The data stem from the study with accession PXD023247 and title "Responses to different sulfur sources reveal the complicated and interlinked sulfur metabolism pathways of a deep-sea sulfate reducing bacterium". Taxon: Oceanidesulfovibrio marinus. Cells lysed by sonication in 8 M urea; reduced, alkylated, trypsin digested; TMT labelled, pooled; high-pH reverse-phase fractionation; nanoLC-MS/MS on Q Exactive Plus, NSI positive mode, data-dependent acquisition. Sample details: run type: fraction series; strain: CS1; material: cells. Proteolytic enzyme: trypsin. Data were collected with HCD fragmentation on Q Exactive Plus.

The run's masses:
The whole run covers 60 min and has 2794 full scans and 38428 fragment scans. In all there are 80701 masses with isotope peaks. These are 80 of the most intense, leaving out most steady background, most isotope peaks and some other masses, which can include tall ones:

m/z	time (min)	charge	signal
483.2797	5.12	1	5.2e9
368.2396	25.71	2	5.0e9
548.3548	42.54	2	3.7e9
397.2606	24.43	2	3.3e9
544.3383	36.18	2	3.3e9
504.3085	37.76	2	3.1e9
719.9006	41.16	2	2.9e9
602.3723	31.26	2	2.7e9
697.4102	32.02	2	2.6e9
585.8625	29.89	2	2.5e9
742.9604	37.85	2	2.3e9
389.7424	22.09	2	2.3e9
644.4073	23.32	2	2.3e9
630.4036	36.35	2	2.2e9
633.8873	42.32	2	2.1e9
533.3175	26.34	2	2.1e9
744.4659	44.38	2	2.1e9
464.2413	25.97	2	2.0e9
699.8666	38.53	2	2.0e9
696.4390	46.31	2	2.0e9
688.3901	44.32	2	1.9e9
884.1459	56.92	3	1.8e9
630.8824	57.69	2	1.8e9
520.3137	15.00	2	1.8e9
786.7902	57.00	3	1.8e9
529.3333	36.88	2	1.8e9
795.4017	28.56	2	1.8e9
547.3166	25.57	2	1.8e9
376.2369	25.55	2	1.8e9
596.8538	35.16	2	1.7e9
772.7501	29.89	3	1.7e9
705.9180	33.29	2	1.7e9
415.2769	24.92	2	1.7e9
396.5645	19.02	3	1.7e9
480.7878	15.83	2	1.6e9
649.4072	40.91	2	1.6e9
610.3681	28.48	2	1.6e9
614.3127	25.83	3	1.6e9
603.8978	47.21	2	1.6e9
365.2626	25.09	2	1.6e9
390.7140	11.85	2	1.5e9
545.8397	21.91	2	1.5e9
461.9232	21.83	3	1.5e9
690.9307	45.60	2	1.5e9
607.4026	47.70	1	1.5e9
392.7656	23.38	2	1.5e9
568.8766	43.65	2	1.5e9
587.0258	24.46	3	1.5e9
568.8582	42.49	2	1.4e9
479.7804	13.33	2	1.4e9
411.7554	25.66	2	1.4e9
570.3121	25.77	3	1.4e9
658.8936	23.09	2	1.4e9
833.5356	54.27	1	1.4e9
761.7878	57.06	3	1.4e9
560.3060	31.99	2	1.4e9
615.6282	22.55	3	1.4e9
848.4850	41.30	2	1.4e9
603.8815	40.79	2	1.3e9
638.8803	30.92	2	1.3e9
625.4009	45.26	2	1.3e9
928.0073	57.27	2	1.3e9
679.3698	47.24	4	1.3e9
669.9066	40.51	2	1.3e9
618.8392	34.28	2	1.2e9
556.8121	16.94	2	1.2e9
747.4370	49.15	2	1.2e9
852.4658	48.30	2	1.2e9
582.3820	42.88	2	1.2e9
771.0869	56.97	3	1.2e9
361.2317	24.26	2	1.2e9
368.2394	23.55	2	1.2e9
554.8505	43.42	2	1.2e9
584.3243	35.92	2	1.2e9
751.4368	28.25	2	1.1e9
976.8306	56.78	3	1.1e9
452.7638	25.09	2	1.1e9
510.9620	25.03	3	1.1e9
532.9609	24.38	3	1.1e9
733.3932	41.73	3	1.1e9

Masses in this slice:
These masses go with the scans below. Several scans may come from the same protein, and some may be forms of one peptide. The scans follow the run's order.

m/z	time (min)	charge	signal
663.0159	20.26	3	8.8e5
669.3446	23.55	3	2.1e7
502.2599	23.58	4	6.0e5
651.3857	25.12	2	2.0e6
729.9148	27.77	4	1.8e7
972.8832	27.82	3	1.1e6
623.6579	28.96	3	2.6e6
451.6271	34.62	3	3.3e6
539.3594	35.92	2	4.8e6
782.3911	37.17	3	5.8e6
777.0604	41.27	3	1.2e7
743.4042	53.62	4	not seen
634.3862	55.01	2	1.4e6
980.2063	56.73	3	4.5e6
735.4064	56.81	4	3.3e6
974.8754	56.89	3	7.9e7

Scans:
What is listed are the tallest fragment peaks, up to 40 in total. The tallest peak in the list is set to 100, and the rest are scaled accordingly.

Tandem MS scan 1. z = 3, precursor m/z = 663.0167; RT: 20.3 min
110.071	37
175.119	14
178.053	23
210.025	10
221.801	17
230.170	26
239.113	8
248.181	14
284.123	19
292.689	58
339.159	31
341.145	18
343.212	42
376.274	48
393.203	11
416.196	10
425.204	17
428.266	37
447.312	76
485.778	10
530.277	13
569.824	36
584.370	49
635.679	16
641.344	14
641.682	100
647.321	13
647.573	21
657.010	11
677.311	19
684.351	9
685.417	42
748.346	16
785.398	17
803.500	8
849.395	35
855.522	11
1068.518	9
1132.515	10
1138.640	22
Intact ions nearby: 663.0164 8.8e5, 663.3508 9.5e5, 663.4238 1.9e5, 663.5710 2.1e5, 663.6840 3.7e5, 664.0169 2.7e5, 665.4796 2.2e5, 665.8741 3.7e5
Top hit: (tmt)-DAGGM(ox)ATPADGLTHAK(tmt)
Conf.: firm, 99%
Source protein: UPF0102 protein DQK91_00135 (DQK91_00135, A0A6P1ZPC3)
Peaks accounted for: 376.274 [y1]; 447.312 [y2]; 584.370 [y3]; 292.689 [y3^2]; 685.417 [y4]; 343.212 [y4^2]; 855.522 [y6]; 428.266 [y6^2]; 485.778 [y7^2]; 1138.640 [y9]; 569.824 [y9^2]; 530.277 [b4]; 677.311 [b5]; 748.346 [b6]; 849.395 [b7]; 1132.515 [b10]; 684.351 [b6-CH4SO]; 785.398 [b7-CH4SO]; 1068.518 [b10-CH4SO]; 641.682 [precursor-CH4SO^3]; 657.010 [precursor-H2O^3]; 239.113 [int(TH)]; 284.123 [int(PAD)]; 341.145 [int(PADG)]; 110.071 [imm(H)]; 230.170 [intact tag]

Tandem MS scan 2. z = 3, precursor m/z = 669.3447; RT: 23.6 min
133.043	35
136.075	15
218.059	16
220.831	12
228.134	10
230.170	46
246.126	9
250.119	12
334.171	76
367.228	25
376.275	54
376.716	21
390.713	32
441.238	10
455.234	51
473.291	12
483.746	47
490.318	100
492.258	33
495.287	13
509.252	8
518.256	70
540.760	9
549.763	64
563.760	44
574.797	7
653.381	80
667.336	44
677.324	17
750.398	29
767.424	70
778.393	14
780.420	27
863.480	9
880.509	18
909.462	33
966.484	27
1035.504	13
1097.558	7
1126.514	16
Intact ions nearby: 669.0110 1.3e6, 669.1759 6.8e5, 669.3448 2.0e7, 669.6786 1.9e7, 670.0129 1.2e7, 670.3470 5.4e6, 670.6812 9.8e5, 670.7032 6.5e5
Top hit: (tmt)-HQGDLEGC(cam)LNYNK(tmt)
Conf.: firm, 99%
Source protein: Tetratricopeptide repeat protein (DQK91_19610, A0A6P1ZFD9)
Peaks accounted for: 376.275 [y1]; 490.318 [y2]; 653.381 [y3]; 767.424 [y4]; 880.509 [y5]; 1097.558 [y7]; 367.228 [b1]; 495.287 [b2]; 667.336 [b4]; 334.171 [b4^2]; 780.420 [b5]; 390.713 [b5^2]; 909.462 [b6]; 455.234 [b6^2]; 966.484 [b7]; 483.746 [b7^2]; 1126.514 [b8]; 563.760 [b8^2]; 677.324 [b10^2]; 473.291 [y2-NH3]; 750.398 [y4-NH3]; 863.480 [y5-NH3]; 218.059 [int(GC(cam))]; 228.134 [int(LN)]; 133.043 [imm(C(cam))]; 136.075 [imm(Y)]; 230.170 [intact tag]

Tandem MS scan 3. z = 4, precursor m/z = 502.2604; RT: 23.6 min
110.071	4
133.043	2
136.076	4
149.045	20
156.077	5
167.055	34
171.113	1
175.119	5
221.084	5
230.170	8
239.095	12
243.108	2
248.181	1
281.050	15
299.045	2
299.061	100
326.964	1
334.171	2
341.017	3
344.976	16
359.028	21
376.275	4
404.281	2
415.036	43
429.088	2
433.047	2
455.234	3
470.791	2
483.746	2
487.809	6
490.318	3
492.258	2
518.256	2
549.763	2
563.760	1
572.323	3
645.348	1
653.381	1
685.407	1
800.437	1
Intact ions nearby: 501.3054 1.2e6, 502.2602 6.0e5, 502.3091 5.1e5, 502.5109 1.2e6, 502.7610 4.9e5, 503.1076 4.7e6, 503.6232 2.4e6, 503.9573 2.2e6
The same neutral mass as scan 2, at another charge and at about the same time. Recurring here: that scan's b4^2, b6^2, b7^2, b8^2, y1, y2 and y3.
Top hit: (tmt)-HQGDLEGC(cam)LNYNK(tmt)
Conf.: good, 90%
Source protein: Tetratricopeptide repeat protein (DQK91_19610, A0A6P1ZFD9)
Peaks accounted for: 376.275 [y1]; 490.318 [y2]; 653.381 [y3]; 334.171 [b4^2]; 455.234 [b6^2]; 483.746 [b7^2]; 563.760 [b8^2]; 110.071 [imm(H)]; 133.043 [imm(C(cam))]; 136.076 [imm(Y)]; 230.170 [intact tag]

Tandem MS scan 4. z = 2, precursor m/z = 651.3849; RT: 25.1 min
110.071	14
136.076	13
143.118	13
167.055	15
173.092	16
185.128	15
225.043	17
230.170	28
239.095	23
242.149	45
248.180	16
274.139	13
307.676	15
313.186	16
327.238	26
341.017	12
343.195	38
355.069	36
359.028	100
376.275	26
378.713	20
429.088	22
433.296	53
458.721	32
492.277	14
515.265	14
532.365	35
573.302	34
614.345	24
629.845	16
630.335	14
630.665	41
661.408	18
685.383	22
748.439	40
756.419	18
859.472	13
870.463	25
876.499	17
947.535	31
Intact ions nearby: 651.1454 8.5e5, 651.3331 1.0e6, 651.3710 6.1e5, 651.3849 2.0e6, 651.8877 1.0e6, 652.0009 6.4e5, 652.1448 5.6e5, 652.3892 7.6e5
Top hit: ALGIAQSEVGK(tmt)
Conf.: firm, 99%
Source protein: DUF1318 domain-containing protein (DQK91_18430, A0A6P1ZCP3)
Peaks accounted for: 376.275 [y1]; 433.296 [y2]; 532.365 [y3]; 661.408 [y4]; 748.439 [y5]; 876.499 [y6]; 947.535 [y7]; 185.128 [b2]; 242.149 [b3]; 859.472 [y6-NH3]; 313.186 [int(IAQ)]; 230.170 [intact tag]

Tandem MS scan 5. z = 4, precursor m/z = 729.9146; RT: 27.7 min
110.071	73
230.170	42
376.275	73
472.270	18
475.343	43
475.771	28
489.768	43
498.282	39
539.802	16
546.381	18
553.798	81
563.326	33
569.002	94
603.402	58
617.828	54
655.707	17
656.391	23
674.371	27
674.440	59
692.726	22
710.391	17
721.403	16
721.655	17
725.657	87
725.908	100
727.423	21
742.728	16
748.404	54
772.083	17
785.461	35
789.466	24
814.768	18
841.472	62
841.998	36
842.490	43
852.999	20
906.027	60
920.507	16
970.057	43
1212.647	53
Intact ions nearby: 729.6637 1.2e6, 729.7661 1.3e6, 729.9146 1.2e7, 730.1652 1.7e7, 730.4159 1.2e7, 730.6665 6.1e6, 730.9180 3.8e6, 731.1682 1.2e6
Top hit: (tmt)-NQIAANHQQLK(tmt)PYYDAGAVK(tmt)
Conf.: firm, 99%
Source protein: DUF1318 domain-containing protein (DQK91_18430, A0A6P1ZCP3)
Peaks accounted for: 376.275 [y1]; 475.343 [y2]; 546.381 [y3]; 603.402 [y4]; 674.440 [y5]; 789.466 [y6]; 1212.647 [y9]; 785.461 [y10^2]; 841.998 [y11^2]; 906.027 [y12^2]; 970.057 [y13^2]; 692.726 [y14^3]; 472.270 [b2]; 656.391 [b4]; 727.423 [b5]; 841.472 [b6]; 489.768 [b7^2]; 553.798 [b8^2]; 617.828 [b9^2]; 674.371 [b10^2]; 852.999 [b11^2]; 569.002 [b11^3]; 655.707 [b13^3]; 748.404 [b15^3]; 772.083 [b16^3]; 814.768 [b18^3]; 725.657 [precursor-NH3^4]; 110.071 [imm(H)]; 230.170 [intact tag]; 725.908 [precursor-NH3^4 iso1]

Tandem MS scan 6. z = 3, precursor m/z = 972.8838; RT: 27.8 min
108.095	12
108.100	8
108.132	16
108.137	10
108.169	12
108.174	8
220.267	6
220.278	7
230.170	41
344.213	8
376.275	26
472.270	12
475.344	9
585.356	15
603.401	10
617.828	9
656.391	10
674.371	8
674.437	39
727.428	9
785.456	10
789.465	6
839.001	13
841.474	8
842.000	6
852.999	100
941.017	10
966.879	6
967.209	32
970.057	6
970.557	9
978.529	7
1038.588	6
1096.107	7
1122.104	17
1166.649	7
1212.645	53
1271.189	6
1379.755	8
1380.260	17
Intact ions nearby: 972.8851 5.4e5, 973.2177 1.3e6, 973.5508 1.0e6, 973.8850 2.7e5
Same neutral mass as scan 5, in a different charge state and at about the same time. Recurring here: that scan's y2, y4, y5, y6, y9, y10^2, y11^2 and y13^2.
Top hit: (tmt)-NQIAANHQQLK(tmt)PYYDAGAVK(tmt)
Conf.: firm, 99%
Source protein: DUF1318 domain-containing protein (DQK91_18430, A0A6P1ZCP3)
Peaks accounted for: 376.275 [y1]; 475.344 [y2]; 603.401 [y4]; 674.437 [y5]; 789.465 [y6]; 1212.645 [y9]; 785.456 [y10^2]; 842.000 [y11^2]; 970.057 [y13^2]; 1038.588 [y14^2]; 1166.649 [y17^2]; 344.213 [b1]; 472.270 [b2]; 585.356 [b3]; 656.391 [b4]; 727.428 [b5]; 841.474 [b6]; 978.529 [b7]; 617.828 [b9^2]; 674.371 [b10^2]; 852.999 [b11^2]; 1122.104 [b15^2]; 1271.189 [b19^2]; 966.879 [precursor-H2O^3]; 967.209 [precursor-NH3^3]; 230.170 [intact tag]; 970.557 [y13^2 iso1]

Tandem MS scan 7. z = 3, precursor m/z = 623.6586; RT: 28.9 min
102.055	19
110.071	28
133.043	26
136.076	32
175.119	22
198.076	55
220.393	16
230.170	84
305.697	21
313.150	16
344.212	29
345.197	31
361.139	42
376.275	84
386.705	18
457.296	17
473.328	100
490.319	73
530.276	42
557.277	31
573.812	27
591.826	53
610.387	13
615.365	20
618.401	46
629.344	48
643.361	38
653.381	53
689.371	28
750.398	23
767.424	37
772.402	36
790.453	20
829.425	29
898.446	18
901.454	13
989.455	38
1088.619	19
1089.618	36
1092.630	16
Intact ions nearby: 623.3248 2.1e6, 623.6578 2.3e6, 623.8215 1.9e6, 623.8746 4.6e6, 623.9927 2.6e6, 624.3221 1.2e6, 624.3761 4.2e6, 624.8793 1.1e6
Against scan 2, this peptide measures about 137.06 Da lighter. The peaks in common include scan 2's y1, y2, y3 and y4. Moved by the same mass: that scan's b4 to 530.276 (b3 here), b5 to 643.361 (b4 here), b6 to 772.402 (b5 here), b7 to 829.425 (b6 here), b8 to 989.455 (b7 here).
Top hit: (tmt)-QGDLEGC(cam)LNYNK(tmt)
Conf.: firm, 99%
Source protein: Tetratricopeptide repeat protein (DQK91_19610, A0A6P1ZFD9)
Peaks accounted for: 376.275 [y1]; 490.319 [y2]; 653.381 [y3]; 767.424 [y4]; 530.276 [b3]; 643.361 [b4]; 772.402 [b5]; 829.425 [b6]; 989.455 [b7]; 750.398 [y4-NH3]; 615.365 [a4]; 102.055 [imm(E)]; 133.043 [imm(C(cam))]; 136.076 [imm(Y)]; 230.170 [intact tag]

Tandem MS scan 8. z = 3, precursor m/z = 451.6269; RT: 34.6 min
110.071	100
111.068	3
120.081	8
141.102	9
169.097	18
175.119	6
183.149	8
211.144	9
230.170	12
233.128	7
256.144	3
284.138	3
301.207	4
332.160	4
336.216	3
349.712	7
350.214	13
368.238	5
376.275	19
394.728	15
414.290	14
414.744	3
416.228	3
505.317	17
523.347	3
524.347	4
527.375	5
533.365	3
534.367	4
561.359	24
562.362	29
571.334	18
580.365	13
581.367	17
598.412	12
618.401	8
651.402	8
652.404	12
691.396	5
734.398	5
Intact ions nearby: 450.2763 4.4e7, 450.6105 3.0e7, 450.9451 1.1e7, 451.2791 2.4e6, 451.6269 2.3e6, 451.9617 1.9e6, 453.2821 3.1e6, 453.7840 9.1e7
Top hit: (tmt)-LALAHLEK(tmt)
Conf.: firm, 98%
Source protein: Tetratricopeptide repeat protein (DQK91_19610, A0A6P1ZFD9)
Peaks accounted for: 376.275 [y1]; 505.317 [y2]; 618.401 [y3]; 414.290 [b2]; 527.375 [b3]; 598.412 [b4]; 368.238 [b5^2]; 110.071 [imm(H)]; 230.170 [intact tag]

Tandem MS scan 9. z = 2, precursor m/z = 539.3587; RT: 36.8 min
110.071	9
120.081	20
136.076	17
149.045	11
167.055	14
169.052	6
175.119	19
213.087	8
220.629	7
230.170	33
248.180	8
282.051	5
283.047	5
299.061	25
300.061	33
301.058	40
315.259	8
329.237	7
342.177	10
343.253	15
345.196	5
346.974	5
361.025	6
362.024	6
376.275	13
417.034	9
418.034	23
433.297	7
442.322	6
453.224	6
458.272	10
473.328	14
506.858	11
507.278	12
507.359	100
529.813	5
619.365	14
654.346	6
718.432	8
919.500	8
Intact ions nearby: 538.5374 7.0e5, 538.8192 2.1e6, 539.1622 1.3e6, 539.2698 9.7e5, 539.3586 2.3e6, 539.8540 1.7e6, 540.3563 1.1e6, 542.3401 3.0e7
Top hit: no peptide assigned

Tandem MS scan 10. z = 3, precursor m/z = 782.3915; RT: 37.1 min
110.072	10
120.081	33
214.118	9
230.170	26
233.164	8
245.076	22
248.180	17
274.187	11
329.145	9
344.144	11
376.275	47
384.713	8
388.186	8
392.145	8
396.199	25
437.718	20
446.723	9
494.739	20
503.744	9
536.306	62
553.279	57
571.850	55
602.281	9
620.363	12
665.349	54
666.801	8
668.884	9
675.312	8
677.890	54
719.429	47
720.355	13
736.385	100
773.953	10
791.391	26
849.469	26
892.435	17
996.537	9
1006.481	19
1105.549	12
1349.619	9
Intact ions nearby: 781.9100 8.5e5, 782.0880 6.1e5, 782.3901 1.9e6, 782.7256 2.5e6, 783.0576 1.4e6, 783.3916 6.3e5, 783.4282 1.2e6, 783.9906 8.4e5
Top hit: (tmt)-M(ox)QTNATNVDEFIAEC(cam)K(tmt)
Conf.: firm, 99%
Source protein: Tetratricopeptide repeat protein (DQK91_19610, A0A6P1ZFD9)
Peaks accounted for: 376.275 [y1]; 536.306 [y2]; 665.349 [y3]; 736.385 [y4]; 849.469 [y5]; 996.537 [y6]; 720.355 [b4]; 791.391 [b5]; 892.435 [b6]; 1006.481 [b7]; 1105.549 [b8]; 1349.619 [b10]; 214.118 [int(NV)]; 245.076 [int(DE)]; 329.145 [int(NVD)]; 344.144 [int(VDE)]; 392.145 [int(DEF)]; 120.081 [imm(F)]; 230.170 [intact tag]

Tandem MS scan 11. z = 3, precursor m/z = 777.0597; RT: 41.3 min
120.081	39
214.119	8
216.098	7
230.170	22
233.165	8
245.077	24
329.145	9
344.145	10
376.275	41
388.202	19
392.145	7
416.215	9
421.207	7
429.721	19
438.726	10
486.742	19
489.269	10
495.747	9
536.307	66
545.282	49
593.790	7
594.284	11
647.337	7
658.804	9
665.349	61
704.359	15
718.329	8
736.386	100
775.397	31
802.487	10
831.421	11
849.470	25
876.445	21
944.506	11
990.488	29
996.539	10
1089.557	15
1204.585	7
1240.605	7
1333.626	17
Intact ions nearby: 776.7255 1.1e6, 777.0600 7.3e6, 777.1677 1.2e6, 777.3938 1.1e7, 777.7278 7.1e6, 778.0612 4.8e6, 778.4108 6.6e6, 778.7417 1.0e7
Compared with scan 10, the neutral mass is about 16.00 Da lighter. Recurring here: scan 10's y1, y2, y3, y4, y5 and y6. Shifted by that mass: that scan's b4 to 704.359, b5 to 775.397, b6 to 876.445, b7 to 990.488, b8 to 1089.557.
Top hit: (tmt)-MQTNATNVDEFIAEC(cam)K(tmt)
Conf.: firm, 99%
Source protein: Tetratricopeptide repeat protein (DQK91_19610, A0A6P1ZFD9)
Peaks accounted for: 376.275 [y1]; 536.307 [y2]; 665.349 [y3]; 736.386 [y4]; 849.470 [y5]; 996.539 [y6]; 1240.605 [y8]; 489.269 [b2]; 704.359 [b4]; 775.397 [b5]; 876.445 [b6]; 990.488 [b7]; 1089.557 [b8]; 1204.585 [b9]; 1333.626 [b10]; 647.337 [y3-H2O]; 214.119 [int(NV)]; 216.098 [int(TN)]; 245.077 [int(DE)]; 329.145 [int(NVD)]; 344.145 [int(VDE)]; 392.145 [int(DEF)]; 120.081 [imm(F)]; 230.170 [intact tag]

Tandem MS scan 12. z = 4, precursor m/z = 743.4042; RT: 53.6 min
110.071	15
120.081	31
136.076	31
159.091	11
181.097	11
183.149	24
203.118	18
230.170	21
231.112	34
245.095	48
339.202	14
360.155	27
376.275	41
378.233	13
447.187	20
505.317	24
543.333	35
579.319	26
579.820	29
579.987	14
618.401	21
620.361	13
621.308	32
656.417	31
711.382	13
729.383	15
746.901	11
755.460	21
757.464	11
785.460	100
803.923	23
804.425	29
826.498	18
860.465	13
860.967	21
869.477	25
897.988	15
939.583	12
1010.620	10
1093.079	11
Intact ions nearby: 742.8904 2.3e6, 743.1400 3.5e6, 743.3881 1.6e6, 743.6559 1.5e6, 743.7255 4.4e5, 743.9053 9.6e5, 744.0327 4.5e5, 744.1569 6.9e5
Against scan 8, this peptide measures about 1617.73 Da heavier. The peaks in common include that scan's y1, y2 and y3.
Top hit: (tmt)-ALEIEPM(ox)FGPAW(diox)NNLALAHLEK(tmt)
Conf.: fair, 80%
Lower-ranked matches: another sequence or form (speculative, 20%)
Source protein: Tetratricopeptide repeat protein (DQK91_19610, A0A6P1ZFD9), if the peptide is right
Peaks accounted for: 376.275 [y1]; 505.317 [y2]; 618.401 [y3]; 755.460 [y4]; 378.233 [y4^2]; 826.498 [y5]; 939.583 [y6]; 1010.620 [y7]; 869.477 [y13^2]; 579.987 [y13^3]; 897.988 [y14^2]; 729.383 [y17^3]; 543.333 [b3]; 656.417 [b4]; 785.460 [b5]; 860.465 [y13-H2O^2]; 860.967 [y13-NH3^2]; 757.464 [a5]; 245.095 [int(PM(ox))]; 110.071 [imm(H)]; 120.081 [imm(F)]; 159.091 [imm(W)]; 230.170 [intact tag]

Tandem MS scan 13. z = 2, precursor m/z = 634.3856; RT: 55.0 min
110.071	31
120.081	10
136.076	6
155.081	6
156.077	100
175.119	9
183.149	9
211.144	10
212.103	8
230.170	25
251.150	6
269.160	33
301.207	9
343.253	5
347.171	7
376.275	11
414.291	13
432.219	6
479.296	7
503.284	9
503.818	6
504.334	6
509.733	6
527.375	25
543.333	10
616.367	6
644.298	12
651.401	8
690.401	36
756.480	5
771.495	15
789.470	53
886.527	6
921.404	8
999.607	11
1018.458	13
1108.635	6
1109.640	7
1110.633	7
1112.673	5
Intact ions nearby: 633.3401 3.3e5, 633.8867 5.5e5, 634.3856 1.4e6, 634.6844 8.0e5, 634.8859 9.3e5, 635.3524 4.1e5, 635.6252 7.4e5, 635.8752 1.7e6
Top hit: (tmt)-IEAFVPILH
Conf.: firm, 98%
Source protein: DUF190 domain-containing protein (DQK91_07210, A0A6P1ZK95)
Peaks accounted for: 156.077 [y1]; 269.160 [y2]; 479.296 [y4]; 343.253 [b1]; 543.333 [b3]; 690.401 [b4]; 789.470 [b5]; 886.527 [b6]; 999.607 [b7]; 251.150 [y2-H2O]; 183.149 [int(PI-CO)]; 211.144 [int(PI)]; 110.071 [imm(H)]; 120.081 [imm(F)]; 230.170 [intact tag]

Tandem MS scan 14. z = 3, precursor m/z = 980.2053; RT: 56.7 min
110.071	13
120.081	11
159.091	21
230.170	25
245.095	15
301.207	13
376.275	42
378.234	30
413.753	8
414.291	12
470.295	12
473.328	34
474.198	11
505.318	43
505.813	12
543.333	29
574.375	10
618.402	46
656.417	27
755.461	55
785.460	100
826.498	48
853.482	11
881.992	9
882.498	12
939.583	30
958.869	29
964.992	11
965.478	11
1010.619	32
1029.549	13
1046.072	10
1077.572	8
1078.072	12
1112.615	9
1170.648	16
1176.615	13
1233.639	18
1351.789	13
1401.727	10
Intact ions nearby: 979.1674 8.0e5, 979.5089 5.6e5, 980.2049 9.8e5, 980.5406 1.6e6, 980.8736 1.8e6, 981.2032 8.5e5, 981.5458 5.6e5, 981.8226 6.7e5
Against scan 8, this peptide measures about 1585.74 Da heavier. The peaks in common include scan 8's y1, y2 and y3.
Top hit: (tmt)-ALEIEPM(ox)FGPAWNNLALAHLEK(tmt)
Conf.: firm, 99%
Source protein: Tetratricopeptide repeat protein (DQK91_19610, A0A6P1ZFD9)
Peaks accounted for: 376.275 [y1]; 505.318 [y2]; 618.402 [y3]; 755.461 [y4]; 378.234 [y4^2]; 826.498 [y5]; 413.753 [y5^2]; 939.583 [y6]; 470.295 [y6^2]; 1010.619 [y7]; 505.813 [y7^2]; 1351.789 [y10]; 853.482 [y13^2]; 881.992 [y14^2]; 1077.572 [y17^2]; 301.207 [b1]; 414.291 [b2]; 543.333 [b3]; 656.417 [b4]; 785.460 [b5]; 1029.549 [b7]; 1176.615 [b8]; 1233.639 [b9]; 1401.727 [b11]; 1112.615 [b8-CH4SO]; 958.869 [precursor-CH4SO^3]; 245.095 [int(PM(ox))]; 110.071 [imm(H)]; 120.081 [imm(F)]; 159.091 [imm(W)]; 230.170 [intact tag]; 882.498 [y14^2 iso1]; 1078.072 [y17^2 iso1]

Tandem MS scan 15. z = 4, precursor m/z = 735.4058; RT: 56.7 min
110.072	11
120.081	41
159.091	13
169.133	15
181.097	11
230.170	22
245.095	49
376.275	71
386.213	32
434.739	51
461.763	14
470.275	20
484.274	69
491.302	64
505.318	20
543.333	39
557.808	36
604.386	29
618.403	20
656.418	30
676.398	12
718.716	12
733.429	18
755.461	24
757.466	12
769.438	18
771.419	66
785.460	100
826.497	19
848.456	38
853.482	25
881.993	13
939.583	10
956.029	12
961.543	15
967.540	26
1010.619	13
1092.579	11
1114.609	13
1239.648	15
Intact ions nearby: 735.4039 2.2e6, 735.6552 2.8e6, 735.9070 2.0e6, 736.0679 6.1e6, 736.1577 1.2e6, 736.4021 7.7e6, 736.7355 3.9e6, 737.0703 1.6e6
Same neutral mass as scan 14, at another charge and at about the same time. The peaks in common include that scan's y2, y3, y4, y5, y6, y7, y13^2 and y14^2.
Top hit: (tmt)-ALEIEPM(ox)FGPAWNNLALAHLEK(tmt)
Conf.: firm, 99%
Source protein: Tetratricopeptide repeat protein (DQK91_19610, A0A6P1ZFD9)
Peaks accounted for: 376.275 [y1]; 505.318 [y2]; 618.403 [y3]; 755.461 [y4]; 826.497 [y5]; 939.583 [y6]; 1010.619 [y7]; 676.398 [y10^2]; 769.438 [y11^2]; 853.482 [y13^2]; 881.993 [y14^2]; 718.716 [y17^3]; 543.333 [b3]; 656.418 [b4]; 785.460 [b5]; 757.466 [a5]; 245.095 [int(PM(ox))]; 110.072 [imm(H)]; 120.081 [imm(F)]; 159.091 [imm(W)]; 230.170 [intact tag]

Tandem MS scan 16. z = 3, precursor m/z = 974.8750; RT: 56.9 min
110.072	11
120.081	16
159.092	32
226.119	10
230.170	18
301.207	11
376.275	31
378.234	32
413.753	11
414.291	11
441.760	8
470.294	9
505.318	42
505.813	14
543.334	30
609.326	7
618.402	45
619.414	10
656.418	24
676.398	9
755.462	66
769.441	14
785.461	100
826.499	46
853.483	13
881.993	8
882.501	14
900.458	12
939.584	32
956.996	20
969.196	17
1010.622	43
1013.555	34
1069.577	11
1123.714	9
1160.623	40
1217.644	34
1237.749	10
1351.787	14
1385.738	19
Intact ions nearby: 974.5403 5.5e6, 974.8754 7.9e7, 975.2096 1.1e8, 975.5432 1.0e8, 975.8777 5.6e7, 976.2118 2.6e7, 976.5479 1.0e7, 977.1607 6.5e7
Relative to scan 14, the neutral mass is about 15.99 Da lighter. Recurring here: that scan's y5^2, y6, y6^2, y7, y7^2, y10, y13^2 and y14^2. Shifted by that mass, divided by the ion's charge: scan 14's b7 to 1013.555, b8 to 1160.623, b9 to 1217.644, b11 to 1385.738, y17^2 to 1069.577.
Top hit: (tmt)-ALEIEPMFGPAWNNLALAHLEK(tmt)
Conf.: firm, 99%
Source protein: Tetratricopeptide repeat protein (DQK91_19610, A0A6P1ZFD9)
Peaks accounted for: 376.275 [y1]; 505.318 [y2]; 618.402 [y3]; 755.462 [y4]; 378.234 [y4^2]; 826.499 [y5]; 413.753 [y5^2]; 939.584 [y6]; 470.294 [y6^2]; 1010.622 [y7]; 505.813 [y7^2]; 1123.714 [y8]; 1237.749 [y9]; 1351.787 [y10]; 676.398 [y10^2]; 769.441 [y11^2]; 853.483 [y13^2]; 881.993 [y14^2]; 1069.577 [y17^2]; 301.207 [b1]; 414.291 [b2]; 543.334 [b3]; 656.418 [b4]; 785.461 [b5]; 1013.555 [b7]; 1160.623 [b8]; 1217.644 [b9]; 1385.738 [b11]; 969.196 [precursor-NH3^3]; 226.119 [int(GPA)]; 110.072 [imm(H)]; 120.081 [imm(F)]; 159.092 [imm(W)]; 230.170 [intact tag]; 882.501 [y14^2 iso1]

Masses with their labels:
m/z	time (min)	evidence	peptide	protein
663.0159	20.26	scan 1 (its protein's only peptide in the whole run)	(tmt)-DAGGM(ox)ATPADGLTHAK(tmt)	UPF0102 protein DQK91_00135 (A0A6P1ZPC3) (rests on one peptide)
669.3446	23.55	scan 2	(tmt)-HQGDLEGC(cam)LNYNK(tmt)	Tetratricopeptide repeat protein (A0A6P1ZFD9)
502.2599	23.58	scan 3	(tmt)-HQGDLEGC(cam)LNYNK(tmt)	Tetratricopeptide repeat protein (A0A6P1ZFD9)
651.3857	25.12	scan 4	ALGIAQSEVGK(tmt)	DUF1318 domain-containing protein (A0A6P1ZCP3)
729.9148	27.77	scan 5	(tmt)-NQIAANHQQLK(tmt)PYYDAGAVK(tmt)	DUF1318 domain-containing protein (A0A6P1ZCP3)
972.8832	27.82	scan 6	(tmt)-NQIAANHQQLK(tmt)PYYDAGAVK(tmt)	DUF1318 domain-containing protein (A0A6P1ZCP3)
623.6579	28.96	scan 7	(tmt)-QGDLEGC(cam)LNYNK(tmt)	Tetratricopeptide repeat protein (A0A6P1ZFD9)
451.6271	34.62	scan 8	(tmt)-LALAHLEK(tmt)	Tetratricopeptide repeat protein (A0A6P1ZFD9)
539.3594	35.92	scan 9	no label	-
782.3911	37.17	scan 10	(tmt)-M(ox)QTNATNVDEFIAEC(cam)K(tmt)	Tetratricopeptide repeat protein (A0A6P1ZFD9)
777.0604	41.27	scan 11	(tmt)-MQTNATNVDEFIAEC(cam)K(tmt)	Tetratricopeptide repeat protein (A0A6P1ZFD9)
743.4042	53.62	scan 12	(tmt)-ALEIEPM(ox)FGPAW(diox)NNLALAHLEK(tmt) (uncertain)	Tetratricopeptide repeat protein (A0A6P1ZFD9), if the peptide is right
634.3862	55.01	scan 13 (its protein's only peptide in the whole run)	(tmt)-IEAFVPILH	DUF190 domain-containing protein (A0A6P1ZK95) (rests on one peptide)
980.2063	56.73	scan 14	(tmt)-ALEIEPM(ox)FGPAWNNLALAHLEK(tmt)	Tetratricopeptide repeat protein (A0A6P1ZFD9)
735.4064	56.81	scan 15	(tmt)-ALEIEPM(ox)FGPAWNNLALAHLEK(tmt)	Tetratricopeptide repeat protein (A0A6P1ZFD9)
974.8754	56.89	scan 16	(tmt)-ALEIEPMFGPAWNNLALAHLEK(tmt)	Tetratricopeptide repeat protein (A0A6P1ZFD9)

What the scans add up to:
- Scans 2, 3, 7, 8, 10, 11, 14, 15 and 16: 5 peptides of Tetratricopeptide repeat protein (DQK91_19610, A0A6P1ZFD9). These scans cover residues 1-16, 72-84 and 154-175 of its 207 residues. Scan 12 may belong here too.
- Scans 4, 5 and 6: 2 peptides of DUF1318 domain-containing protein (DQK91_18430, A0A6P1ZCP3). These scans cover residues 96-115 and 159-169 of its 188 residues.